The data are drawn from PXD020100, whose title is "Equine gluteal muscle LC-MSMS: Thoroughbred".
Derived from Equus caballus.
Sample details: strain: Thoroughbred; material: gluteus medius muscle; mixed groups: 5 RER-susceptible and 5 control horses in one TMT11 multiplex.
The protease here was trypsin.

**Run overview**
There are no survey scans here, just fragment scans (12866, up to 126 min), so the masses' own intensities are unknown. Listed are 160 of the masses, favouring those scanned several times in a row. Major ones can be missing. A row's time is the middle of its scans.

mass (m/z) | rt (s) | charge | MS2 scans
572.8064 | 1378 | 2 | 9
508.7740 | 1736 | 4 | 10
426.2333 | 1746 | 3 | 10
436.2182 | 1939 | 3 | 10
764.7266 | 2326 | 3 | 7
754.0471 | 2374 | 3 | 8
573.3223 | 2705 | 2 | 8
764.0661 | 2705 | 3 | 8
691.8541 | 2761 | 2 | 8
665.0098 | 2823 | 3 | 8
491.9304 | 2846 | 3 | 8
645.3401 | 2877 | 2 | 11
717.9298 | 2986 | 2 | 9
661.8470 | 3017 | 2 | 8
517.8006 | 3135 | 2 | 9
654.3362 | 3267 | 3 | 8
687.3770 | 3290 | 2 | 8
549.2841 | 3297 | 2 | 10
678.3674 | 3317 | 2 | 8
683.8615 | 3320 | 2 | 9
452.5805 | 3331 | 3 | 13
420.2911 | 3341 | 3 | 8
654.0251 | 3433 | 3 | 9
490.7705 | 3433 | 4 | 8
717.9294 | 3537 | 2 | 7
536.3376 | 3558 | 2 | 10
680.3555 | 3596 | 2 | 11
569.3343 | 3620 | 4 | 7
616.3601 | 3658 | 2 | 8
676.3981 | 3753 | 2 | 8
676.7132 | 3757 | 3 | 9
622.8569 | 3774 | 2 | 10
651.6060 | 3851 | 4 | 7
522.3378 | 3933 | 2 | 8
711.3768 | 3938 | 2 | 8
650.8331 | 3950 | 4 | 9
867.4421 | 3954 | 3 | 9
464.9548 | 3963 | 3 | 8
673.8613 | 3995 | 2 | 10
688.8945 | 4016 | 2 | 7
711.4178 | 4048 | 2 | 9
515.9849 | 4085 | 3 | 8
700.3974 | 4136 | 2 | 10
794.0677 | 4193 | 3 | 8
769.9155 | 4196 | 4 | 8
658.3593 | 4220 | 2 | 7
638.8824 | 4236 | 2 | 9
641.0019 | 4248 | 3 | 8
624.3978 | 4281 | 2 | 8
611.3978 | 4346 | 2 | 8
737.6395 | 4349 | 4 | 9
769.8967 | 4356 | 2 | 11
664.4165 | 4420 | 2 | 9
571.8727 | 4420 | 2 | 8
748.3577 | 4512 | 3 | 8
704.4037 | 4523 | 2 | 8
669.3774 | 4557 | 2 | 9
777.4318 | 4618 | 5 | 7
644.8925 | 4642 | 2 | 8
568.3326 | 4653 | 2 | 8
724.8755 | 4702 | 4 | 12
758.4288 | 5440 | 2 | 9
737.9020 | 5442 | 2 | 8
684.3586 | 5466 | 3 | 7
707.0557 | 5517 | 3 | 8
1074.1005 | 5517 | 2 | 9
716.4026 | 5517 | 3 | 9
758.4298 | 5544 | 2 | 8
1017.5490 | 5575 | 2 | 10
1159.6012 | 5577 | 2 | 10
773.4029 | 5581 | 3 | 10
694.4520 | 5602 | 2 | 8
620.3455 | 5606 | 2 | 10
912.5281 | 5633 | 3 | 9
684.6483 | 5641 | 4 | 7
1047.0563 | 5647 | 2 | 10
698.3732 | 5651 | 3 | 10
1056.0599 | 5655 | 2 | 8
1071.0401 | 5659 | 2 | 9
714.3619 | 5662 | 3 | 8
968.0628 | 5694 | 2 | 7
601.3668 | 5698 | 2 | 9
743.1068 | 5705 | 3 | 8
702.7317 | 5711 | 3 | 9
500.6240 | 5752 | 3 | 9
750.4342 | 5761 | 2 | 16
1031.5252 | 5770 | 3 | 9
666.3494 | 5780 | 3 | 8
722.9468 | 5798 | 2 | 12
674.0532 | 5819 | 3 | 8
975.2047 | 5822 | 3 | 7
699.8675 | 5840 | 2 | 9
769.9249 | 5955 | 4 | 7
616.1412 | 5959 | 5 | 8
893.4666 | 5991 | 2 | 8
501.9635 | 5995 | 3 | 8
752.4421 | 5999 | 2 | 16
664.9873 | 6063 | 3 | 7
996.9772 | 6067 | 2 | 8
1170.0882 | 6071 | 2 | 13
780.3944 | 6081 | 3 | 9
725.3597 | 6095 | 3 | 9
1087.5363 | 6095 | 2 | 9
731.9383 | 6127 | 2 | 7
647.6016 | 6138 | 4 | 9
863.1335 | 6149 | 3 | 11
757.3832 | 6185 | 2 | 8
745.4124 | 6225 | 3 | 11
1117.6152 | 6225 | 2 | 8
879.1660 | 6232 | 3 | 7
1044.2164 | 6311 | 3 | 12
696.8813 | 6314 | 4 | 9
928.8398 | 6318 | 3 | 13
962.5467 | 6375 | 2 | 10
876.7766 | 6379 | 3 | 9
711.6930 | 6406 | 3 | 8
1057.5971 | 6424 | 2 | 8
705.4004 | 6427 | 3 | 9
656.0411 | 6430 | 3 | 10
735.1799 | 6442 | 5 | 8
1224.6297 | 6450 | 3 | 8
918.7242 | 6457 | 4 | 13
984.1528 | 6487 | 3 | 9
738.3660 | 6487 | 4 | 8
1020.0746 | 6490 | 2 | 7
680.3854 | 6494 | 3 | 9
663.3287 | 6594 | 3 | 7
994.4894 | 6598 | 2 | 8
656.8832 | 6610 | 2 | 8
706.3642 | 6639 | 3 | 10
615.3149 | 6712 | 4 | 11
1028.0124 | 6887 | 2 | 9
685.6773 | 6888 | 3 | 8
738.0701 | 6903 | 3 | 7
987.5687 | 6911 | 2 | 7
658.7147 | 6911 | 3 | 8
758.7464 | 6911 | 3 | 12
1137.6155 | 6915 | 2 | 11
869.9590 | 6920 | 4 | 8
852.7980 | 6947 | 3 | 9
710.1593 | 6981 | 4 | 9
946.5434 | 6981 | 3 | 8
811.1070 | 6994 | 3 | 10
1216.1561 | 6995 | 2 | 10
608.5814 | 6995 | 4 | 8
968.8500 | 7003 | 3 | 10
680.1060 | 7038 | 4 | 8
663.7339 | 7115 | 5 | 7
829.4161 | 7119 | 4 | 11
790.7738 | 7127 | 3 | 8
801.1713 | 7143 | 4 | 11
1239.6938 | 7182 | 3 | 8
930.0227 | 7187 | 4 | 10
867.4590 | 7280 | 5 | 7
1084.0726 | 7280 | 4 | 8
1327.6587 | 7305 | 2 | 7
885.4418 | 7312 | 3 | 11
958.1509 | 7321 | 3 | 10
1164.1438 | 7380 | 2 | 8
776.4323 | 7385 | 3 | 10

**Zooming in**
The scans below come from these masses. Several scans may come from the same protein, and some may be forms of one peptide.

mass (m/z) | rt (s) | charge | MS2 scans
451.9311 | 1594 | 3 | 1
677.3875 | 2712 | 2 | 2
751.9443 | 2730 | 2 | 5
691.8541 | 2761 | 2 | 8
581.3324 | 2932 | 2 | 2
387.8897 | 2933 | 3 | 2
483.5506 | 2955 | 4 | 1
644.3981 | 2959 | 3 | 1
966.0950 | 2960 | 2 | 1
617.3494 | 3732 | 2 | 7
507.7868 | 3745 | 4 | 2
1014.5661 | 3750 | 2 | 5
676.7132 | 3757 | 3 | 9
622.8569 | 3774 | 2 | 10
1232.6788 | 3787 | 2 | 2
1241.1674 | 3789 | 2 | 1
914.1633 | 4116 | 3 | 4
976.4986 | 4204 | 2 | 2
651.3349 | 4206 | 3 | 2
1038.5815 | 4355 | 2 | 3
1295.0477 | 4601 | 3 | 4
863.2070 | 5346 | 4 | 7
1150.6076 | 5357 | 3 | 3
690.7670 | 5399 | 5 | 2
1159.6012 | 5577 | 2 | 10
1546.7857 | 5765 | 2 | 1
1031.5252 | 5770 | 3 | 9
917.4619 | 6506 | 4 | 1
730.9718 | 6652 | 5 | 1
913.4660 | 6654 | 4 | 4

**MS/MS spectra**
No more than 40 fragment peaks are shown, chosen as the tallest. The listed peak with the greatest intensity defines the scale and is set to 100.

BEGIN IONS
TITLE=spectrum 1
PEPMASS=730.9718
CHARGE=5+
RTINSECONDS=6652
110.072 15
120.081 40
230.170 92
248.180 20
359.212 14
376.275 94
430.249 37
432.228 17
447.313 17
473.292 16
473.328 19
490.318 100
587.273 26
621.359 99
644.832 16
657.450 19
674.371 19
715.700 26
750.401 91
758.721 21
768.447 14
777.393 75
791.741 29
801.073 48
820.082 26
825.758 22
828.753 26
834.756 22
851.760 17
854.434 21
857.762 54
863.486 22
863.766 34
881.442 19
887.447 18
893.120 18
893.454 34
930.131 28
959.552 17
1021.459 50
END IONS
Annotated peaks: tag ion 230.170, y(1) 376.275, b(2) 432.228, y(2)-NH3 473.292, y(2) 490.318, y(3) 621.359, b(9) 2+ 644.832, b(16) 3+ 715.700, y(4) 750.401, b(19) 3+ 777.393, b(20) 3+ 801.073, b(21) 3+ 834.756, y(5) 863.486, b(22) 3+ 863.766, b(24) 3+ 930.131
Likeliest peptide: [+229.1629]-SDLSRELEEISERLEEAGGATSAQIEMNK[+229.1629] (prob. 0.90)

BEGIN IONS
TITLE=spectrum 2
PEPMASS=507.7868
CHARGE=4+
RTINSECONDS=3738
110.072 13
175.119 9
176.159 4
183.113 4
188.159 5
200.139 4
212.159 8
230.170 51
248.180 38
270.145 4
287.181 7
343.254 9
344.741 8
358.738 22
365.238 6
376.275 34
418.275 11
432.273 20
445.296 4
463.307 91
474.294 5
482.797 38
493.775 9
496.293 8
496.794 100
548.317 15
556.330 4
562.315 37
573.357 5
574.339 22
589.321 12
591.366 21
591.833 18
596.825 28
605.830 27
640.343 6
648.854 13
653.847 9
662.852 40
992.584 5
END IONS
Annotated peaks: tag ion 230.170, y(3)-H2O 2+ 287.181, b(2) 2+ 358.738, y(1) 376.275, b(3) 2+ 432.273, y(2)-H2O 445.296, y(2) 463.307, b(4) 2+ 496.794, b(5) 2+ 562.315, y(3)-H2O 573.357, y(3)-NH3 574.339, y(3) 591.366, b(6)-H2O 2+ 596.825, b(6) 2+ 605.830, b(7)-H2O 2+ 653.847, b(7) 2+ 662.852, b(4) 992.584
Likeliest peptide: [+229.1629]-K[+229.1629]EFEMSNLQSK[+229.1629] (prob. 0.99)

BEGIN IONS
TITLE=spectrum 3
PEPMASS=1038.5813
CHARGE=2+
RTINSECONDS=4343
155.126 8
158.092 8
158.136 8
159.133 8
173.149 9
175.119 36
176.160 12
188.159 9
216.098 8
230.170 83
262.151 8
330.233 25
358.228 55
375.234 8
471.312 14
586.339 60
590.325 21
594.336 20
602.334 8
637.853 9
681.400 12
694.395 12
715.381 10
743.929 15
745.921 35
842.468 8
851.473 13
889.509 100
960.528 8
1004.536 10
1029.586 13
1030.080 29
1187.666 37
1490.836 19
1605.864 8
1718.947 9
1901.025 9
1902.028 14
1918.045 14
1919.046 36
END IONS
Annotated peaks: y(1)-NH3 158.092, y(1) 175.119, int SQ 216.098, tag ion 230.170, y(2) 262.151, a(1) 330.233, b(1) 358.228, y(3) 375.234, b(2) 471.312, b(3) 586.339, y(5) 590.325, int DEK[+229.1629] 602.334, b(7) 2+ 637.853, y(10) 2+ 681.400, b(8) 2+ 694.395, b(4) 715.381, b(9) 2+ 743.929, y(11) 2+ 745.921, b(11)-H2O 2+ 842.468, b(11) 2+ 851.473, y(8) 889.509, y(9) 1004.536, precursor-H2O 2+ 1029.586, precursor-NH3 2+ 1030.080, b(6) 1187.666, y(11) 1490.836, y(12) 1605.864, y(13) 1718.947
Likeliest peptide: [+229.1629]-QLDEK[+229.1629]DSLVSQLSR (prob. 0.99)

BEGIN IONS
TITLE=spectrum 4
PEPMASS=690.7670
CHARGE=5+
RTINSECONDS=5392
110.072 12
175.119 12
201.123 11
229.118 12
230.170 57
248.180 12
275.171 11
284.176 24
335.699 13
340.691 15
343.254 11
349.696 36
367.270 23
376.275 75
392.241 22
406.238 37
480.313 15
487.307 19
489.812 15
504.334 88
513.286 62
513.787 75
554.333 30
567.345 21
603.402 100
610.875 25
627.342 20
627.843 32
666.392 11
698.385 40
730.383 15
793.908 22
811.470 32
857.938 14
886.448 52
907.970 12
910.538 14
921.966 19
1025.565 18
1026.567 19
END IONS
Annotated peaks: tag ion 230.170, y(2) 2+ 367.270, y(1) 376.275, y(4) 2+ 489.812, y(5) 2+ 554.333, y(6) 2+ 610.875, y(7)-NH3 2+ 666.392, b(4) 730.383, b(11) 2+ 793.908, b(13) 2+ 857.938, b(14) 2+ 886.448, b(15) 2+ 921.966
Likeliest peptide: [+229.1629]-ELEEISERLEEAGGATSAQIEMNK[+229.1629]K[+229.1629] (prob. 0.90)
Looks chimeric with: [+229.1629]-LHSMIVDLDNVVQK[+229.1629] (3+), giving b(2) 480.313, y(2) 504.334, b(3) 567.345, y(3) 603.402, b(4) 698.385, b(5) 811.470, b(6) 910.538, b(7) 1025.565

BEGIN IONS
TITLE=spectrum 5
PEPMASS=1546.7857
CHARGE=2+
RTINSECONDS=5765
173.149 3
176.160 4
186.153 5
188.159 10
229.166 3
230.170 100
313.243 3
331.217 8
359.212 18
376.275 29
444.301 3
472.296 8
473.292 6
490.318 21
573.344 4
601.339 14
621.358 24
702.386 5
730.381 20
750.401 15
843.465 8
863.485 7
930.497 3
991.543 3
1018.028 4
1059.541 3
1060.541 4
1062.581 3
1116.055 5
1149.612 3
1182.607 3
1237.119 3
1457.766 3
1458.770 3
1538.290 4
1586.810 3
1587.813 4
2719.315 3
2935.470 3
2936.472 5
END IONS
Compared with scan 1, the neutral mass is about 558.27 Da lighter. The peaks in common include scan 1's y(1), y(2), y(3), y(4) and y(5).
Annotated peaks: tag ion 230.170, a(1) 331.217, b(1) 359.212, y(1) 376.275, a(2) 444.301, b(2) 472.296, y(2)-NH3 473.292, y(2) 490.318, a(3) 573.344, b(3) 601.339, y(3) 621.358, a(4) 702.386, b(4) 730.381, y(4) 750.401, b(5) 843.465, y(5) 863.485, b(6) 930.497, y(6) 991.543, b(7) 1059.541, y(7) 1062.581, y(8) 1149.612, b(10) 1457.766, b(10) M+1 1458.770, precursor-NH3 2+ 1538.290, b(11) 1586.810, b(11) M+1 1587.813
Likeliest peptide: [+229.1629]-ELEEISERLEEAGGATSAQIEMNK[+229.1629] (prob. 0.99)

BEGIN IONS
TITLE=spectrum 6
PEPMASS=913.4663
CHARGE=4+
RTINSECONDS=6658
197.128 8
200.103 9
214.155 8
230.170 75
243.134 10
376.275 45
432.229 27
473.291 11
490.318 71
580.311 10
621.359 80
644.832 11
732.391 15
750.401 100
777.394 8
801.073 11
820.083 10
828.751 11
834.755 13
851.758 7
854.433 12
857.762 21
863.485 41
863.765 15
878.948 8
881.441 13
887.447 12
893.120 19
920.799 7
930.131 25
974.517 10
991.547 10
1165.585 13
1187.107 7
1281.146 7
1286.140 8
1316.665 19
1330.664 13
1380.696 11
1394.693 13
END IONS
Same neutral mass as scan 1, at another charge and at about the same time. Recurring here: that scan's b(21) 3+, b(22) 3+, b(24) 3+, y(1), y(2), y(3), y(4) and y(5).
Annotated peaks: int AQ 200.103, tag ion 230.170, int EL 243.134, y(1) 376.275, b(2) 432.229, y(2)-NH3 473.291, y(2) 490.318, b(8) 2+ 580.311, y(3) 621.359, b(9) 2+ 644.832, y(4)-H2O 732.391, y(4) 750.401, b(19) 3+ 777.394, b(20) 3+ 801.073, b(21) 3+ 834.755, y(5) 863.485, b(22) 3+ 863.765, b(13)-NH3 2+ 878.948, b(24) 3+ 930.131, y(6)-NH3 974.517, y(6) 991.547, b(19) 2+ 1165.585, b(22)-H2O 2+ 1286.140, b(23) 2+ 1330.664, b(24) 2+ 1394.693
Likeliest peptide: [+229.1629]-SDLSRELEEISERLEEAGGATSAQIEMNK[+229.1629] (prob. 0.99)

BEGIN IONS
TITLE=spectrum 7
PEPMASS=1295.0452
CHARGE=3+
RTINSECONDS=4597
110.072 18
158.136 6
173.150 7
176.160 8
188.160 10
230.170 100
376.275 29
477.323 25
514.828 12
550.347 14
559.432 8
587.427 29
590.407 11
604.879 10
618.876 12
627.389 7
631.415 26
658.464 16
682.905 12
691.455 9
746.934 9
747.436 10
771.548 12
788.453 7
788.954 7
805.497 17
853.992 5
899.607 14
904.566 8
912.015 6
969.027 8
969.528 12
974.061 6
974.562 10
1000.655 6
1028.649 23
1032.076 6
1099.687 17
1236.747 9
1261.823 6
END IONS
Annotated peaks: Imm-H 110.072, tag ion 230.170, y(1) 376.275, y(2) 477.323, b(5) 2+ 514.828, b(6) 2+ 550.347, a(1) 559.432, b(1) 587.427, y(3) 590.407, b(7) 2+ 618.876, y(7) 2+ 631.415, b(2) 658.464, b(8) 2+ 682.905, y(4) 691.455, b(9) 2+ 746.934, b(9) 2+ M+1 747.436, b(3) 771.548, b(10)-H2O 2+ 788.453, b(10)-H2O 2+ M+1 788.954, y(5) 805.497, b(11) 2+ 853.992, b(4) 899.607, y(6) 904.566, b(13) 2+ 969.027, b(13) 2+ M+1 969.528, y(13) 2+ 974.061, y(13) 2+ M+1 974.562, a(5) 1000.655, b(5) 1028.649, b(6) 1099.687, b(7) 1236.747, y(7) 1261.823
Likeliest peptide: [+229.1629]-K[+229.1629]ALQEAHQQTLDDLQAEEDK[+229.1629]VNTLTK[+229.1629] (prob. 0.99)

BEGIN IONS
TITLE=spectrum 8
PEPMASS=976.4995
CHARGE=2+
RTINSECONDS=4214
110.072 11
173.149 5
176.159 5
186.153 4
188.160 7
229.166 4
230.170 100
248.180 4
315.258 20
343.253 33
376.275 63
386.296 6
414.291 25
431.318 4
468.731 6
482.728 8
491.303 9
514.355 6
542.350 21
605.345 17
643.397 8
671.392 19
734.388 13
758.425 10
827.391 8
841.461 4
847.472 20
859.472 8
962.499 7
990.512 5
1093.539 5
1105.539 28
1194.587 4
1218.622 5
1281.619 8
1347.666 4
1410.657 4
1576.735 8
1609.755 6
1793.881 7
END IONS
Annotated peaks: tag ion 230.170, a(1) 315.258, b(1) 343.253, y(1) 376.275, a(2) 386.296, b(2) 414.291, y(2) 491.303, a(3) 514.355, b(3) 542.350, y(3) 605.345, a(4) 643.397, b(4) 671.392, y(4) 734.388, b(5) 758.425, b(6)-H2O 841.461, y(5) 847.472, b(6) 859.472, y(6) 962.499, b(7) 990.512, y(7) 1093.539, b(8) 1105.539, y(8) 1194.587, b(9) 1218.622, y(9) 1281.619, b(10) 1347.666, y(10) 1410.657, b(12) 1576.735, y(12) 1609.755
Likeliest peptide: [+229.1629]-LAQESTMDIENDK[+229.1629] (prob. 0.99)

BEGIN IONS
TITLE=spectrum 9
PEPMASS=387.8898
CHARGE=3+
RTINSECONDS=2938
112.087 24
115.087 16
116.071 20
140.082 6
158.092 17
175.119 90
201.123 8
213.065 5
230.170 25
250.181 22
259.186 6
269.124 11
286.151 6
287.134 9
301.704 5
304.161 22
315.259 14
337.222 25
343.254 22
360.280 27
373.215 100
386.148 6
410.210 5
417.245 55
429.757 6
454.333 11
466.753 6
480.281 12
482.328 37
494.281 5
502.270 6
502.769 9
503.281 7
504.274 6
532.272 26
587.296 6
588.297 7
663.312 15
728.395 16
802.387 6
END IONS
Annotated peaks: Imm-R-NH3 112.087, y(1)-NH3 158.092, y(1) 175.119, tag ion 230.170, b(2) 2+ 250.181, y(2)-H2O 286.151, y(2)-NH3 287.134, y(2) 304.161, a(1) 315.259, b(1) 343.254, b(4) 2+ 373.215, y(6) 2+ 410.210, y(3) 417.245, b(5) 2+ 429.757, b(2)-NH3 482.328, b(6) 2+ 494.281, y(4) 532.272, y(5) 663.312, b(4)-NH3 728.395, y(6)-NH3 802.387
Likeliest peptide: [+229.1629]-LRMDLER (prob. 0.99)

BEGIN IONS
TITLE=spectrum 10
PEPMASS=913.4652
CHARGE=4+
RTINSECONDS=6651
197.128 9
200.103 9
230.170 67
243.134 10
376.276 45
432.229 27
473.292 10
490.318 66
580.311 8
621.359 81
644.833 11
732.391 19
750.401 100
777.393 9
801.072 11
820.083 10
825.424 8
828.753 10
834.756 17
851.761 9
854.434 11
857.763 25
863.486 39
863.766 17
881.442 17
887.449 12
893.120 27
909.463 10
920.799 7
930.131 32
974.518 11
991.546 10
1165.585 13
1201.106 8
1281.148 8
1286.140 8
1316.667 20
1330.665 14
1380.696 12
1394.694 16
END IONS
The same precursor as scan 6 and at about the same time. Recurring here: scan 6's b(24) 2+, b(24) 3+, y(1), y(2), y(3), y(4), y(5) and y(6).
Annotated peaks: int AQ 200.103, tag ion 230.170, int EL 243.134, y(1) 376.276, b(2) 432.229, y(2)-NH3 473.292, y(2) 490.318, b(8) 2+ 580.311, y(3) 621.359, b(9) 2+ 644.833, y(4)-H2O 732.391, y(4) 750.401, b(19) 3+ 777.393, b(20) 3+ 801.072, b(21) 3+ 834.756, y(5) 863.486, b(22) 3+ 863.766, b(24) 3+ 930.131, y(6)-NH3 974.518, y(6) 991.546, b(19) 2+ 1165.585, b(20) 2+ 1201.106, b(22)-H2O 2+ 1286.140, b(23) 2+ 1330.665, b(24) 2+ 1394.694
Likeliest peptide: [+229.1629]-SDLSRELEEISERLEEAGGATSAQIEMNK[+229.1629] (prob. 0.99)

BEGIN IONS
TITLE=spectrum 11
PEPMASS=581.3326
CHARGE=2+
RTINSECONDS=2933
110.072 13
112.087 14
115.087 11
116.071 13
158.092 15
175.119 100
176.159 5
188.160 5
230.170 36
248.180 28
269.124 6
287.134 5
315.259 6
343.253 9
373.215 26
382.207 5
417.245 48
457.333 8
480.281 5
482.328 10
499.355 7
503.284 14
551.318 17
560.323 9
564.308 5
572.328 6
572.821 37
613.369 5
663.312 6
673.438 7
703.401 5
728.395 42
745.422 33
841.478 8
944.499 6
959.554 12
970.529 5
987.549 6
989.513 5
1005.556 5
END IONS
The same neutral mass as scan 9, in a different charge state and at about the same time. The peaks in common include that scan's b(1), b(4) 2+, y(1), y(3) and y(5).
Annotated peaks: Imm-R-NH3 112.087, y(1)-NH3 158.092, y(1) 175.119, tag ion 230.170, y(2)-NH3 287.134, a(1) 315.259, b(1) 343.253, b(4) 2+ 373.215, y(3) 417.245, b(2)-NH3 482.328, b(2) 499.355, precursor-H2O 2+ 572.328, precursor-NH3 2+ 572.821, b(3)-NH3 613.369, y(5) 663.312, b(4)-NH3 728.395, b(4) 745.422, b(5)-NH3 841.478, a(6) 959.554, b(6)-NH3 970.529, b(6) 987.549
Likeliest peptide: [+229.1629]-LRMDLER (prob. 0.98)

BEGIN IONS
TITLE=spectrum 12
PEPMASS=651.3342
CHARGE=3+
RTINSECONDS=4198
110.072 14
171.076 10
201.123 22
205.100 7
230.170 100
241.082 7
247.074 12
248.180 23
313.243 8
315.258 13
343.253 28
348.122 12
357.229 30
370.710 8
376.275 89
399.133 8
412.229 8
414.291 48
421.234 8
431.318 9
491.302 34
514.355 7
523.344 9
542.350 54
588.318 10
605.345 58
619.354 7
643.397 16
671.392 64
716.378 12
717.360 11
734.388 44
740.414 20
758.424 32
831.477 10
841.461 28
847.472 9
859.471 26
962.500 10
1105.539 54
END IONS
Same neutral mass as scan 8, in a different charge state and at about the same time. Shared peaks include scan 8's b(6), b(8), y(1), y(2), y(3), y(4), y(5) and y(6).
Annotated peaks: tag ion 230.170, int MD 247.074, a(1) 315.258, b(1) 343.253, int TMD 348.122, y(1) 376.275, b(2) 414.291, y(2) 491.302, a(3) 514.355, b(3) 542.350, y(3)-NH3 588.318, y(3) 605.345, a(4) 643.397, b(4) 671.392, y(4)-H2O 716.378, y(4)-NH3 717.360, y(4) 734.388, b(5)-H2O 740.414, b(5) 758.424, a(6) 831.477, b(6)-H2O 841.461, y(5) 847.472, b(6) 859.471, y(6) 962.500, b(8) 1105.539
Likeliest peptide: [+229.1629]-LAQESTMDIENDK[+229.1629] (prob. 0.99)

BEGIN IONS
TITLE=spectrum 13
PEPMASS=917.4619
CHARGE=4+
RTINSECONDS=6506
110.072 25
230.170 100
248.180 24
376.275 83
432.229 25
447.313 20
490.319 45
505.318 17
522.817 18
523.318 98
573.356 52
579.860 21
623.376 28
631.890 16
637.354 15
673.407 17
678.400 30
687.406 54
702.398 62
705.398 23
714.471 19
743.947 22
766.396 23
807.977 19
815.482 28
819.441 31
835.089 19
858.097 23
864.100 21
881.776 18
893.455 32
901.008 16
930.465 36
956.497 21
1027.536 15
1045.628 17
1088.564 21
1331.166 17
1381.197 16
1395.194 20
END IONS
Against scan 6, the neutral mass is about 15.98 Da heavier. Shared peaks include that scan's b(2), y(1) and y(2). Shifted by that mass: scan 6's y(3) to 637.354, y(4) to 766.396.
Annotated peaks: tag ion 230.170, y(1) 376.275, b(2) 432.229, y(2) 490.319, y(3)-CH4SO 573.356, y(3) 637.354, y(4)-CH4SO 702.398, y(4) 766.396, y(5)-CH4SO 815.482
Likeliest peptide: [+229.1629]-SDLSRELEEISERLEEAGGATSAQIEM[+15.9949]NK[+229.1629] (prob. 0.60) or anything else (prob. 0.40)

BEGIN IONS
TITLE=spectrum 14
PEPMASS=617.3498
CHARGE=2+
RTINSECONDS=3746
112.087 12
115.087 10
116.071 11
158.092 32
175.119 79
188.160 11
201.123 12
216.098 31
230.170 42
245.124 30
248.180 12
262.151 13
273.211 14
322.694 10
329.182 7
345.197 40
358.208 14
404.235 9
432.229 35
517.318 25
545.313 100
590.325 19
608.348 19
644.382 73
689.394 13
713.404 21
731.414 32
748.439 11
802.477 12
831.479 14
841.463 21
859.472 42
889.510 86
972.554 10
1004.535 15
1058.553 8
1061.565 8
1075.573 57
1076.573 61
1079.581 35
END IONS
Compared with scan 3, this peptide measures about 842.46 Da lighter. Recurring here: that scan's y(1), y(2), y(5) and y(8). Moved by the same mass: scan 3's b(6) to 345.197 (b(1) here).
Annotated peaks: Imm-R-NH3 112.087, y(1)-NH3 158.092, y(1) 175.119, int SL 201.123, int SQ 216.098, tag ion 230.170, y(2)-NH3 245.124, y(2) 262.151, int SQL 329.182, b(1) 345.197, y(3)-NH3 358.208, a(2) 404.235, b(2) 432.229, a(3) 517.318, b(3) 545.313, y(5) 590.325, precursor-H2O 2+ 608.348, b(4) 644.382, y(6) 689.394, b(5)-H2O 713.404, b(5) 731.414, y(7) 802.477, a(6) 831.479, b(6)-H2O 841.463, b(6) 859.472, y(8) 889.510, b(7) 972.554
Likeliest peptide: [+229.1629]-DSLVSQLSR (prob. 0.99)

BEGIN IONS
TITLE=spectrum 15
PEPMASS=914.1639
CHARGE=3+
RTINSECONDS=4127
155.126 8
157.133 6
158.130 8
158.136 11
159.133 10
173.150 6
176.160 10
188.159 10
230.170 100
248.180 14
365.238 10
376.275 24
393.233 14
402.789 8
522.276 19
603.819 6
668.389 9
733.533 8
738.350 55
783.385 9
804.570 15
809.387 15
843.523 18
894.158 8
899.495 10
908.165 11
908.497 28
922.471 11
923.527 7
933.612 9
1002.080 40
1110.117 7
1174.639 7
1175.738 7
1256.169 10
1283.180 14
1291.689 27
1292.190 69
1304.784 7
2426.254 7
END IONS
Annotated peaks: tag ion 230.170, a(1) 365.238, y(1) 376.275, b(1) 393.233, y(3) 2+ 402.789, b(2) 522.276, b(8) 2+ 603.819, y(2) 733.533, b(4) 738.350, b(11) 2+ 783.385, y(3) 804.570, b(5) 809.387, precursor-H2O 3+ 908.165, precursor-NH3 3+ 908.497, b(6) 922.471, y(4) 933.612, y(13) 2+ 1002.080, y(15) 2+ 1110.117, y(16) 2+ 1174.639, y(6) 1175.738, y(7) 1304.784
Likeliest peptide: [+229.1629]-YETDAIQRTEELEEAK[+229.1629]K[+229.1629] (prob. 0.99)

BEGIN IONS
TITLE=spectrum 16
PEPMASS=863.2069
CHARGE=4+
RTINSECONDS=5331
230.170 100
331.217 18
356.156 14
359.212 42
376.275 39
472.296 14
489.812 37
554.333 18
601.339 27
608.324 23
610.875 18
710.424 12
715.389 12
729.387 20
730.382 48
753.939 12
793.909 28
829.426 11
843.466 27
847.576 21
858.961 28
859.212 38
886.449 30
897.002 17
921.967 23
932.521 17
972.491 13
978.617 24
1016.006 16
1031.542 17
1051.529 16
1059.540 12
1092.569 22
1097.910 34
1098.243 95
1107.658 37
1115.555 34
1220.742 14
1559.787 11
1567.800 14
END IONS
Same neutral mass as scan 4, in a different charge state. The peaks in common include that scan's b(4), b(11) 2+, b(14) 2+, b(15) 2+, y(1), y(4) 2+, y(5) 2+ and y(6) 2+.
Annotated peaks: tag ion 230.170, a(1) 331.217, b(1) 359.212, y(1) 376.275, b(2) 472.296, y(4) 2+ 489.812, y(5) 2+ 554.333, b(3) 601.339, b(8) 2+ 608.324, y(6) 2+ 610.875, y(8) 2+ 710.424, b(10) 2+ 729.387, b(4) 730.382, y(9) 2+ 753.939, b(11) 2+ 793.909, b(12) 2+ 829.426, b(5) 843.466, y(3) 847.576, precursor-NH3 4+ 858.961, precursor-NH3 4+ M+1 859.212, b(14) 2+ 886.449, y(13) 2+ 897.002, b(15) 2+ 921.967, y(14) 2+ 932.521, b(16) 2+ 972.491, y(4) 978.617, b(17) 2+ 1016.006, a(7) 1031.542, b(18) 2+ 1051.529, b(7) 1059.540, y(5) 1107.658, b(19) 2+ 1115.555, y(6) 1220.742
Likeliest peptide: [+229.1629]-ELEEISERLEEAGGATSAQIEMNK[+229.1629]K[+229.1629] (prob. 0.99)

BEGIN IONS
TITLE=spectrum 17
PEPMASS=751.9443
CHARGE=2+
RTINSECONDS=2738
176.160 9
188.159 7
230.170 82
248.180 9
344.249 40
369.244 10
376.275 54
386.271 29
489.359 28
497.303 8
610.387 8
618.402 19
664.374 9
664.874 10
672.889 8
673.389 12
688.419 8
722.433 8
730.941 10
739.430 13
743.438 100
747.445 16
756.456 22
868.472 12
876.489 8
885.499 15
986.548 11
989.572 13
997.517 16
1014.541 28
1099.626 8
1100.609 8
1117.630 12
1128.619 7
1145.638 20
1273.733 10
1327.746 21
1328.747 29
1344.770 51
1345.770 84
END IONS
Annotated peaks: tag ion 230.170, y(1) 376.275, b(1) 386.271, y(2) 489.359, b(2)-NH3 497.303, b(3)-NH3 610.387, y(3) 618.402, b(4)-NH3 739.430, precursor-NH3 2+ 743.438, y(4) 747.445, b(4) 756.456, b(5)-NH3 868.472, y(5) 876.489, b(5) 885.499, a(6) 986.548, y(6) 989.572, b(6)-NH3 997.517, b(6) 1014.541, y(7)-H2O 1099.626, y(7)-NH3 1100.609, y(7) 1117.630
Likeliest peptide: [+229.1629]-RQLEEEIK[+229.1629] (prob. 0.99)

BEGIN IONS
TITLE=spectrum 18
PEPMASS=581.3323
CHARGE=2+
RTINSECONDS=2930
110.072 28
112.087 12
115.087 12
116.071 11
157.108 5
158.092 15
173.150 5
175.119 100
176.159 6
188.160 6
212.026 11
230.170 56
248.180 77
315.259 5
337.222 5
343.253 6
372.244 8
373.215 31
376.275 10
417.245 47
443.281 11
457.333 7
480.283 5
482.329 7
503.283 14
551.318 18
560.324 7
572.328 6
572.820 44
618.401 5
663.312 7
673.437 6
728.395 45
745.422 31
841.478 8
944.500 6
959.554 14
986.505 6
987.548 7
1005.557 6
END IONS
Same precursor as scan 11 and at about the same time. Recurring here: scan 11's b(1), b(4), b(4) 2+, b(6), y(1), y(3) and y(5).
Annotated peaks: Imm-R-NH3 112.087, y(1)-H2O 157.108, y(1)-NH3 158.092, y(1) 175.119, tag ion 230.170, a(1) 315.259, b(1) 343.253, b(4) 2+ 373.215, y(3) 417.245, b(2)-NH3 482.329, precursor-H2O 2+ 572.328, precursor-NH3 2+ 572.820, y(5) 663.312, b(4)-NH3 728.395, b(4) 745.422, b(5)-NH3 841.478, a(6) 959.554, b(6) 987.548
Likeliest peptide: [+229.1629]-LRMDLER (prob. 0.98)

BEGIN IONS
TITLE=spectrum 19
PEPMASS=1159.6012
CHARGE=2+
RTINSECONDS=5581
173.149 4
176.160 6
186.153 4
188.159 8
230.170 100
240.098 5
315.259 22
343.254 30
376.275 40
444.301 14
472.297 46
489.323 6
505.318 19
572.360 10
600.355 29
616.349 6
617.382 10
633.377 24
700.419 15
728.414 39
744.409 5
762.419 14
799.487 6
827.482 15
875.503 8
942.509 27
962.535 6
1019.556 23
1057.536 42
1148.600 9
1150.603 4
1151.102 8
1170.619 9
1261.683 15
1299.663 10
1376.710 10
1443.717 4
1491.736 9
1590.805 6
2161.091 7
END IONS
Annotated peaks: tag ion 230.170, a(1) 315.259, b(1) 343.254, y(1) 376.275, a(2) 444.301, b(2) 472.297, y(2) 505.318, a(3) 572.360, b(3) 600.355, y(3)-NH3 616.349, y(3) 633.377, a(4) 700.419, b(4) 728.414, y(4)-H2O 744.409, y(4) 762.419, a(5) 799.487, b(5) 827.482, y(5) 875.503, b(6) 942.509, y(6) 962.535, y(7) 1019.556, b(7) 1057.536, y(8) 1148.600, precursor-H2O 2+ 1150.603, precursor-NH3 2+ 1151.102, b(8) 1170.619, y(9) 1261.683, b(9) 1299.663, y(10) 1376.710, b(11) 1443.717, y(11) 1491.736, y(12) 1590.805
Likeliest peptide: [+229.1629]-LEQQVDDLEGSLEQEK[+229.1629] (prob. 0.99)

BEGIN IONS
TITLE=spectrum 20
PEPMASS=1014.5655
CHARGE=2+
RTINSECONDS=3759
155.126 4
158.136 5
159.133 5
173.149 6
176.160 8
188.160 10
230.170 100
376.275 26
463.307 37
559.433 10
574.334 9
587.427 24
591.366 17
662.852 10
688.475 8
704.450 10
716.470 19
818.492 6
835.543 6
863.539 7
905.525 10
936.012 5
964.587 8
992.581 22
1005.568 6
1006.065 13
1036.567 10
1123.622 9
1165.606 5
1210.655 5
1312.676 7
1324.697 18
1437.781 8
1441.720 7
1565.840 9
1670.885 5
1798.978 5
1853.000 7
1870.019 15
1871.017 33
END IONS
The same neutral mass as scan 2, in a different charge state and at about the same time. The peaks in common include scan 2's b(4), b(7) 2+, y(1), y(2) and y(3).
Annotated peaks: tag ion 230.170, y(1) 376.275, y(2) 463.307, a(1) 559.433, y(3)-NH3 574.334, b(1) 587.427, y(3) 591.366, b(7) 2+ 662.852, a(2) 688.475, y(4) 704.450, b(2) 716.470, y(5) 818.492, a(3) 835.543, b(3) 863.539, y(6) 905.525, a(4) 964.587, b(4) 992.581, precursor-H2O 2+ 1005.568, precursor-NH3 2+ 1006.065, y(7) 1036.567, b(5) 1123.622, y(8) 1165.606, b(6) 1210.655, y(9) 1312.676, b(7) 1324.697, b(8) 1437.781, y(10) 1441.720, b(9) 1565.840
Likeliest peptide: [+229.1629]-K[+229.1629]EFEMSNLQSK[+229.1629] (prob. 0.99)

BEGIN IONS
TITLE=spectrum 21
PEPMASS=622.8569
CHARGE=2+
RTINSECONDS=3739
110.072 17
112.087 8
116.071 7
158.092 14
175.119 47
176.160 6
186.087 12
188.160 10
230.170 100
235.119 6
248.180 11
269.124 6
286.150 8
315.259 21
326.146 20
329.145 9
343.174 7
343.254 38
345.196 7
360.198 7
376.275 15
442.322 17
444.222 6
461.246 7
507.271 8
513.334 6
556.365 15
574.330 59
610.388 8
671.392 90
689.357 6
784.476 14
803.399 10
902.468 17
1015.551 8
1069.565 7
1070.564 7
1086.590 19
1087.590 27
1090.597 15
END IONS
Annotated peaks: Imm-R-NH3 112.087, y(1)-NH3 158.092, y(1) 175.119, int GQ 186.087, tag ion 230.170, y(2)-NH3 286.150, a(1) 315.259, int VND 329.145, y(3)-NH3 343.174, b(1) 343.254, y(3) 360.198, b(2) 442.322, y(4)-NH3 444.222, y(4) 461.246, b(3) 556.365, y(5) 574.330, b(4) 671.392, y(6) 689.357, b(5) 784.476, y(7) 803.399, y(8) 902.468
Likeliest peptide: [+229.1629]-LVNDLTGQR (prob. 0.99)

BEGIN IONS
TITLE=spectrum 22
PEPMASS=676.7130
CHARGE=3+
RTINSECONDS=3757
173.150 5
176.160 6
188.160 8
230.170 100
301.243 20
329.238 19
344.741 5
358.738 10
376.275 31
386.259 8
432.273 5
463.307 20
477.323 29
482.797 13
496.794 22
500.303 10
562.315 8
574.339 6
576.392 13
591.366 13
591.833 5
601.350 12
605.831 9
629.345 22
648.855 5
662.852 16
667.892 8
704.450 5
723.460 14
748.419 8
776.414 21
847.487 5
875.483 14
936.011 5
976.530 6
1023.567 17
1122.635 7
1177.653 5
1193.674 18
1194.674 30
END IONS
Same neutral mass as scan 20, at another charge and at about the same time. Recurring here: scan 20's b(7) 2+, y(1), y(2), y(3) and y(4).
Annotated peaks: tag ion 230.170, b(2) 2+ 358.738, y(1) 376.275, b(3) 2+ 432.273, y(2) 463.307, b(4) 2+ 496.794, b(5) 2+ 562.315, y(3)-NH3 574.339, y(3) 591.366, b(6) 2+ 605.831, b(7) 2+ 662.852, y(4) 704.450
Likeliest peptide: [+229.1629]-K[+229.1629]EFEMSNLQSK[+229.1629] (prob. 0.99)
Looks chimeric with: [+229.1629]-VGNEFVTK[+229.1629] (2+), giving b(2) 386.259, y(2) 477.323, b(3) 500.303, y(3) 576.392, b(4) 629.345, y(4) 723.460, b(5) 776.414, b(6) 875.483, b(7) 976.530, y(7) 1023.567

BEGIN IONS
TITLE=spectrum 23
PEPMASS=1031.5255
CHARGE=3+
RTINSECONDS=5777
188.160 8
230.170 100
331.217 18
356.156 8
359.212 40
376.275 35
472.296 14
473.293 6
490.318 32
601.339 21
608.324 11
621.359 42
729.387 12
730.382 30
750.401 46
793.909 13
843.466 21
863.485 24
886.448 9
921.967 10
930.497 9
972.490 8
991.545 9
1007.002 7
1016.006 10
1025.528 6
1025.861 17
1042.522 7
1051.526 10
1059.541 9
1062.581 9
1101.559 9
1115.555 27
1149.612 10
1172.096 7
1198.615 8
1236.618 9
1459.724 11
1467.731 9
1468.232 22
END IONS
The same neutral mass as scan 5, in a different charge state and at about the same time. Shared peaks include scan 5's y(1), y(2), y(3), y(4), y(5), y(6), y(7) and y(8).
Annotated peaks: tag ion 230.170, a(1) 331.217, b(1) 359.212, y(1) 376.275, b(2) 472.296, y(2)-NH3 473.293, y(2) 490.318, b(3) 601.339, b(8) 2+ 608.324, y(3) 621.359, b(10) 2+ 729.387, b(4) 730.382, y(4) 750.401, b(11) 2+ 793.909, b(5) 843.466, y(5) 863.485, b(14) 2+ 886.448, b(15) 2+ 921.967, b(6) 930.497, b(16) 2+ 972.490, y(6) 991.545, b(17)-H2O 2+ 1007.002, b(17) 2+ 1016.006, precursor-H2O 3+ 1025.528, precursor-NH3 3+ 1025.861, b(18)-H2O 2+ 1042.522, b(18) 2+ 1051.526, b(7) 1059.541, y(7) 1062.581, b(19) 2+ 1115.555, y(8) 1149.612, b(20) 2+ 1172.096, b(8)-NH3 1198.615, b(21) 2+ 1236.618
Likeliest peptide: [+229.1629]-ELEEISERLEEAGGATSAQIEMNK[+229.1629] (prob. 0.99)

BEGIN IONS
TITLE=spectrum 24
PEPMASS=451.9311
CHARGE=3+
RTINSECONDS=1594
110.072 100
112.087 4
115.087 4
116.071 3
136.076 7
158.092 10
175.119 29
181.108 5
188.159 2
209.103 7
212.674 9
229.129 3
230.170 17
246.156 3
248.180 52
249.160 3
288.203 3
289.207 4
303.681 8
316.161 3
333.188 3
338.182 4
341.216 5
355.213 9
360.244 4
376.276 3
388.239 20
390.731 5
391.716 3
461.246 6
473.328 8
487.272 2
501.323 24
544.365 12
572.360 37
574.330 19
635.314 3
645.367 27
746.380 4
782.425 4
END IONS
Annotated peaks: Imm-H 110.072, Imm-R-NH3 112.087, y(1)-NH3 158.092, y(1) 175.119, int AH-CO 181.108, int AH 209.103, y(2)-NH3 229.129, tag ion 230.170, y(2) 246.156, a(1) 289.207, y(3)-NH3 316.161, y(3) 333.188, b(5) 2+ 355.213, a(2) 360.244, b(2) 388.239, b(6) 2+ 390.731, y(7) 2+ 391.716, y(4) 461.246, a(3) 473.328, b(3) 501.323, a(4) 544.365, b(4) 572.360, y(5) 574.330, y(6) 645.367, y(7) 782.425
Likeliest peptide: [+229.1629]-SALAHALQSAR (prob. 0.99)

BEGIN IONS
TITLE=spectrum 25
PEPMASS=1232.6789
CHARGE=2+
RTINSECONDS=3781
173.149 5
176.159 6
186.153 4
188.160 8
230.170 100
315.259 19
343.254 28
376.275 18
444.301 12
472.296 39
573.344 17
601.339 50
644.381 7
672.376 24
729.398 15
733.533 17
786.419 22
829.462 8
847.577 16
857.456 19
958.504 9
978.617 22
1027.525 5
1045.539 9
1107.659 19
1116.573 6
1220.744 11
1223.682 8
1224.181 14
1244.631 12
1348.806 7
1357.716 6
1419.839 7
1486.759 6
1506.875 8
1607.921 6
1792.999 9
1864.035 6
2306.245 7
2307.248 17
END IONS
Relative to scan 16, the neutral mass is about 985.46 Da lighter. The peaks in common include that scan's y(1), y(3), y(4), y(5) and y(6).
Annotated peaks: tag ion 230.170, a(1) 315.259, b(1) 343.254, y(1) 376.275, a(2) 444.301, b(2) 472.296, a(3) 573.344, b(3) 601.339, a(4) 644.381, b(4) 672.376, b(5) 729.398, y(2) 733.533, b(6) 786.419, a(7) 829.462, y(3) 847.577, b(7) 857.456, b(8) 958.504, y(4) 978.617, b(9)-H2O 1027.525, b(9) 1045.539, y(5) 1107.659, b(10) 1116.573, y(6) 1220.744, precursor-H2O 2+ 1223.682, precursor-NH3 2+ 1224.181, b(11) 1244.631, y(7) 1348.806, b(12) 1357.716, y(8) 1419.839, b(13) 1486.759, y(9) 1506.875, y(10) 1607.921, y(13) 1792.999, y(14) 1864.035
Likeliest peptide: [+229.1629]-LEEAGGATSAQIEMNK[+229.1629]K[+229.1629] (prob. 0.99)

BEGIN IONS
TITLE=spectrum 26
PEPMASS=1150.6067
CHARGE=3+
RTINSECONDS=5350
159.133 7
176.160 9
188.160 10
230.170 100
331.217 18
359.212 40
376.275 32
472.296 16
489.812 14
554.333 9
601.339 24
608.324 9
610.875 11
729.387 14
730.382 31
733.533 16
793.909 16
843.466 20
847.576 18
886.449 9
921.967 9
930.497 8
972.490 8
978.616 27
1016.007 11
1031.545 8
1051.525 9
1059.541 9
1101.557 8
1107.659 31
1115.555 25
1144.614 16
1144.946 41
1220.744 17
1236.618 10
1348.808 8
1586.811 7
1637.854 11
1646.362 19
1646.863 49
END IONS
The same neutral mass as scan 16, in a different charge state and at about the same time. Recurring here: that scan's y(1), y(3), y(4), y(4) 2+, y(5), y(5) 2+, y(6) and y(6) 2+.
Annotated peaks: tag ion 230.170, a(1) 331.217, b(1) 359.212, y(1) 376.275, b(2) 472.296, y(4) 2+ 489.812, y(5) 2+ 554.333, b(3) 601.339, b(8) 2+ 608.324, y(6) 2+ 610.875, b(10) 2+ 729.387, b(4) 730.382, y(2) 733.533, b(11) 2+ 793.909, b(5) 843.466, y(3) 847.576, b(14) 2+ 886.449, b(15) 2+ 921.967, b(6) 930.497, b(16) 2+ 972.490, y(4) 978.616, b(17) 2+ 1016.007, a(7) 1031.545, b(18) 2+ 1051.525, b(7) 1059.541, y(5) 1107.659, b(19) 2+ 1115.555, precursor-H2O 3+ 1144.614, precursor-NH3 3+ 1144.946, y(6) 1220.744, b(21) 2+ 1236.618, y(7) 1348.808, b(11) 1586.811
Likeliest peptide: [+229.1629]-ELEEISERLEEAGGATSAQIEMNK[+229.1629]K[+229.1629] (prob. 0.99)

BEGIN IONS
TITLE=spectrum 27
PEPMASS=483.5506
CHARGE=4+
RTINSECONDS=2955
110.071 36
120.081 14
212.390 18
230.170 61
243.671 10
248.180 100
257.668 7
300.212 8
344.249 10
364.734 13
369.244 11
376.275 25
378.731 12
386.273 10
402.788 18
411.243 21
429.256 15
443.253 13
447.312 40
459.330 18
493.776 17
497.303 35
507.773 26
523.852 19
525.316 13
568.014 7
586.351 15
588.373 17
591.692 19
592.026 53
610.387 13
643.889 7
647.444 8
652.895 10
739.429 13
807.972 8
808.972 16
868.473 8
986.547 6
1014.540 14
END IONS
Against scan 17, this peptide measures about 428.30 Da heavier. The peaks in common include that scan's b(1), b(6) and y(1).
Annotated peaks: tag ion 230.170, b(2) 2+ 257.668, y(1) 376.275, b(4) 2+ 378.731, b(1) 386.273, y(3) 2+ 402.788, b(5) 2+ 443.253, y(2) 447.312, y(4) 2+ 459.330, b(2)-NH3 497.303, b(6) 2+ 507.773, y(5) 2+ 523.852, y(6) 2+ 588.373, b(3)-NH3 610.387, y(7)-H2O 2+ 643.889, y(7) 2+ 652.895, b(4)-NH3 739.429, b(5)-NH3 868.473, a(6) 986.547, b(6) 1014.540
Likeliest peptide: [+229.1629]-RQLEEEIK[+229.1629]AK[+229.1629] (prob. 0.99)

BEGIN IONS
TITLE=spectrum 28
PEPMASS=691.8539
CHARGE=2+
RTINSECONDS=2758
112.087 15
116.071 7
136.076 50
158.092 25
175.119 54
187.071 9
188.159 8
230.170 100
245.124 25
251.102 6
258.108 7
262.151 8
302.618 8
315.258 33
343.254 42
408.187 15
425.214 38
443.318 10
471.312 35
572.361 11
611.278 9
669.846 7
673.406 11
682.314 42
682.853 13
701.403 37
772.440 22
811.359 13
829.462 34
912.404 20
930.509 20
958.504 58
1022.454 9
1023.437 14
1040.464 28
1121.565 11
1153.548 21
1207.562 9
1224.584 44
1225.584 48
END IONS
Annotated peaks: Imm-R-NH3 112.087, Imm-Y 136.076, y(1)-NH3 158.092, y(1) 175.119, int GE 187.071, tag ion 230.170, y(2)-NH3 245.124, int YS 251.102, int EAG 258.108, y(2) 262.151, a(1) 315.258, b(1) 343.254, y(3)-NH3 408.187, y(3) 425.214, a(2) 443.318, b(2) 471.312, b(3) 572.361, y(5) 611.278, a(4) 673.406, y(6) 682.314, precursor-H2O 2+ 682.853, b(4) 701.403, b(5) 772.440, y(7) 811.359, b(6) 829.462, y(8) 912.404, a(7) 930.509, b(7) 958.504, y(9)-H2O 1022.454, y(9)-NH3 1023.437, y(9) 1040.464, b(8) 1121.565
Likeliest peptide: [+229.1629]-LQTEAGEYSR (prob. 0.99)

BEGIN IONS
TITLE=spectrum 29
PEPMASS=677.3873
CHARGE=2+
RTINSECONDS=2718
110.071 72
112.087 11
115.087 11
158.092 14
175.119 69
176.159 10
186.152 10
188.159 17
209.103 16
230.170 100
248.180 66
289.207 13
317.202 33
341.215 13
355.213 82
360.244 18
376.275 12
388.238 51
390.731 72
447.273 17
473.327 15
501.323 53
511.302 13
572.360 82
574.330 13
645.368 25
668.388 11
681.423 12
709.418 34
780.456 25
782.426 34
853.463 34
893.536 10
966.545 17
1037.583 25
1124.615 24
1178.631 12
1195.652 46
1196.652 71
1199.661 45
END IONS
Same neutral mass as scan 24, at another charge, but 19 min later. The peaks in common include scan 24's b(3), b(4), b(5) 2+, b(6) 2+, y(1), y(5), y(6) and y(7).
Annotated peaks: Imm-H 110.071, Imm-R-NH3 112.087, y(1)-NH3 158.092, y(1) 175.119, int AH 209.103, tag ion 230.170, a(1) 289.207, b(1) 317.202, b(5) 2+ 355.213, a(2) 360.244, b(2) 388.238, b(6) 2+ 390.731, b(7) 2+ 447.273, a(3) 473.327, b(3) 501.323, b(8) 2+ 511.302, b(4) 572.360, y(5) 574.330, y(6) 645.368, precursor-H2O 2+ 668.388, a(5) 681.423, b(5) 709.418, b(6) 780.456, y(7) 782.426, y(8) 853.463, b(7) 893.536, y(9) 966.545, y(10) 1037.583
Likeliest peptide: [+229.1629]-SALAHALQSAR (prob. 0.99)

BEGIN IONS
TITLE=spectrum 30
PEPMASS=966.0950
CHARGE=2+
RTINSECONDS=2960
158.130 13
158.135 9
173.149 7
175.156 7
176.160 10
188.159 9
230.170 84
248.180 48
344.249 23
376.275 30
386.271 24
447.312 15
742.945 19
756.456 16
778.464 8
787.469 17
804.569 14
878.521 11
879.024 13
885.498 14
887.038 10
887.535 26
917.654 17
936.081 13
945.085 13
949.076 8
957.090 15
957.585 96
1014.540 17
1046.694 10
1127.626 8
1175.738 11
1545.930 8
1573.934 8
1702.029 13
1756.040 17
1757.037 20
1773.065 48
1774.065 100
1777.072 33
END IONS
The same neutral mass as scan 27, in a different charge state and at about the same time. Shared peaks include that scan's b(1), b(6), y(1) and y(2).
Annotated peaks: tag ion 230.170, y(1) 376.275, b(1) 386.271, y(2) 447.312, b(8) 2+ 742.945, b(4) 756.456, b(9) 2+ 778.464, y(3) 804.569, b(5) 885.498, y(4) 917.654, precursor-H2O 2+ 957.090, precursor-NH3 2+ 957.585, b(6) 1014.540, y(5) 1046.694, b(7) 1127.626, y(6) 1175.738, y(9) 1545.930
Likeliest peptide: [+229.1629]-RQLEEEIK[+229.1629]AK[+229.1629] (prob. 0.99)

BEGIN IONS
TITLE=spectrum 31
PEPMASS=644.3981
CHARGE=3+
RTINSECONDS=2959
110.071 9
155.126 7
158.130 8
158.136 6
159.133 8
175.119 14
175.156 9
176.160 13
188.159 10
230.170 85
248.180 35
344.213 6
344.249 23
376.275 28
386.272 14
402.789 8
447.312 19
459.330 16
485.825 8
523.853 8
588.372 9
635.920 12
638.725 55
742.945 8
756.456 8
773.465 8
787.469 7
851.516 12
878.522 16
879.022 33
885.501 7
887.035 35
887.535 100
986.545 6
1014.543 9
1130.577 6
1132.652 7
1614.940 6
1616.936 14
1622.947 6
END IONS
The same neutral mass as scan 27, at another charge and at about the same time. Shared peaks include that scan's b(1), b(6), y(1), y(2), y(3) 2+, y(4) 2+, y(5) 2+ and y(6) 2+.
Annotated peaks: tag ion 230.170, y(1) 376.275, b(1) 386.272, y(3) 2+ 402.789, y(2) 447.312, y(4) 2+ 459.330, y(5) 2+ 523.853, y(6) 2+ 588.372, precursor-NH3 3+ 638.725, b(8) 2+ 742.945, b(4) 756.456, y(9) 2+ 773.465, b(5) 885.501, a(6) 986.545, b(6) 1014.543
Likeliest peptide: [+229.1629]-RQLEEEIK[+229.1629]AK[+229.1629] (prob. 0.99)

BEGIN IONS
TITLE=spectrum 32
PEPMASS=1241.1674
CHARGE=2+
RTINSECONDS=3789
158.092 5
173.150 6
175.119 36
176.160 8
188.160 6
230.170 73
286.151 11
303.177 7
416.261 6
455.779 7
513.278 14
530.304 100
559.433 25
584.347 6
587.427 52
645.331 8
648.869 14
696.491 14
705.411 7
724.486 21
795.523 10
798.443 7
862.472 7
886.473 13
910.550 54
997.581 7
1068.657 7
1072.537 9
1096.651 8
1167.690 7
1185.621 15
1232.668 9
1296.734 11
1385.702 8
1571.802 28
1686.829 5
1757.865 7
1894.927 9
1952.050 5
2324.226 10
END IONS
Annotated peaks: y(1)-NH3 158.092, y(1) 175.119, tag ion 230.170, y(2)-NH3 286.151, y(2) 303.177, y(3) 416.261, y(4)-NH3 513.278, y(4) 530.304, a(1) 559.433, b(1) 587.427, y(5) 645.331, a(2) 696.491, b(9) 2+ 705.411, b(2) 724.486, b(3) 795.523, b(11) 2+ 798.443, b(12) 2+ 862.472, y(7) 886.473, b(4) 910.550, b(5) 997.581, a(6) 1068.657, y(9) 1072.537, b(6) 1096.651, b(7) 1167.690, y(10) 1185.621, precursor-NH3 2+ 1232.668, b(8) 1296.734, y(12) 1385.702, y(14) 1571.802, y(15) 1686.829, y(16) 1757.865, y(17) 1894.927, b(14) 1952.050
Likeliest peptide: [+229.1629]-K[+229.1629]HADSVAELGEQIDNLQR (prob. 0.99)

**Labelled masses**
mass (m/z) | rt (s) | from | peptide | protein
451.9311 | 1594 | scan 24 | [+229.1629]-SALAHALQSAR | MYH1
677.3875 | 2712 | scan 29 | [+229.1629]-SALAHALQSAR | MYH1
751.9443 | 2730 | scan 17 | [+229.1629]-RQLEEEIK[+229.1629] | MYH1 (or a close relative)
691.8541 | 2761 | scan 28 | [+229.1629]-LQTEAGEYSR | MYH1
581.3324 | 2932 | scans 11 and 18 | [+229.1629]-LRMDLER | MYH1 (or a close relative)
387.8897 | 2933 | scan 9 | [+229.1629]-LRMDLER | MYH1 (or a close relative)
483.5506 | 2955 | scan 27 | [+229.1629]-RQLEEEIK[+229.1629]AK[+229.1629] | MYH1 (or a close relative)
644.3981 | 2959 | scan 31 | [+229.1629]-RQLEEEIK[+229.1629]AK[+229.1629] | MYH1 (or a close relative)
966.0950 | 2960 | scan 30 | [+229.1629]-RQLEEEIK[+229.1629]AK[+229.1629] | MYH1 (or a close relative)
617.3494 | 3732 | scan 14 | [+229.1629]-DSLVSQLSR | MYH1
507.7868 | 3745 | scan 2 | [+229.1629]-K[+229.1629]EFEMSNLQSK[+229.1629] | MYH1
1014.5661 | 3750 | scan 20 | [+229.1629]-K[+229.1629]EFEMSNLQSK[+229.1629] | MYH1
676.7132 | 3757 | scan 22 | [+229.1629]-K[+229.1629]EFEMSNLQSK[+229.1629] | MYH1
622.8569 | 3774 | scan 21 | [+229.1629]-LVNDLTGQR | MYH1
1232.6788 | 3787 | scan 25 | [+229.1629]-LEEAGGATSAQIEMNK[+229.1629]K[+229.1629] | MYH1 (or a close relative)
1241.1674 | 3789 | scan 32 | [+229.1629]-K[+229.1629]HADSVAELGEQIDNLQR | MYH1 (or a close relative)
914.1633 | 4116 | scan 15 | [+229.1629]-YETDAIQRTEELEEAK[+229.1629]K[+229.1629] | MYH1 (or a close relative)
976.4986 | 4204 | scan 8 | [+229.1629]-LAQESTMDIENDK[+229.1629] | MYH1
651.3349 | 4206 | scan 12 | [+229.1629]-LAQESTMDIENDK[+229.1629] | MYH1
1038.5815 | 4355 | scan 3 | [+229.1629]-QLDEK[+229.1629]DSLVSQLSR | MYH1
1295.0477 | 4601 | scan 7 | [+229.1629]-K[+229.1629]ALQEAHQQTLDDLQAEEDK[+229.1629]VNTLTK[+229.1629] | MYH1 (or a close relative)
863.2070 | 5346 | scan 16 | [+229.1629]-ELEEISERLEEAGGATSAQIEMNK[+229.1629]K[+229.1629] | MYH1 (or a close relative)
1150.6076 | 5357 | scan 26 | [+229.1629]-ELEEISERLEEAGGATSAQIEMNK[+229.1629]K[+229.1629] | MYH1 (or a close relative)
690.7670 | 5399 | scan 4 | [+229.1629]-ELEEISERLEEAGGATSAQIEMNK[+229.1629]K[+229.1629] | MYH1 (or a close relative)
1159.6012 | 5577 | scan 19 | [+229.1629]-LEQQVDDLEGSLEQEK[+229.1629] | MYH1 (or a close relative)
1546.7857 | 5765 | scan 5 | [+229.1629]-ELEEISERLEEAGGATSAQIEMNK[+229.1629] | MYH1 (or a close relative)
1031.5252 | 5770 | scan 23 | [+229.1629]-ELEEISERLEEAGGATSAQIEMNK[+229.1629] | MYH1 (or a close relative)
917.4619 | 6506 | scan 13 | [+229.1629]-SDLSRELEEISERLEEAGGATSAQIEM[+15.9949]NK[+229.1629] (uncertain) | MYH1 (or a close relative), if the peptide is right
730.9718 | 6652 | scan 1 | [+229.1629]-SDLSRELEEISERLEEAGGATSAQIEMNK[+229.1629] | MYH1 (or a close relative)
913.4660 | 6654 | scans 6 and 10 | [+229.1629]-SDLSRELEEISERLEEAGGATSAQIEMNK[+229.1629] | MYH1 (or a close relative)

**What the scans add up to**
- Scans 1, 2, 3, 4, 5, 6, 7, 8, 9, 10, 11, 12, 14, 15, 16, 17, 18, 19, 20, 21, 22, 23, 24, 25, 26, 27, 28, 29, 30, 31 and 32: 18 peptides of Myosin-1 (MYH1, Q8MJV0). These scans cover residues 1000-1025, 1030-1045, 1047-1053, 1064-1076, 1086-1096, 1140-1169, 1198-1215, 1272-1280, 1283-1306, 1320-1340 and 1378-1394 of its 1938 residues. 11 of the peptides could also come from a close relative. Scan 13 may belong here too.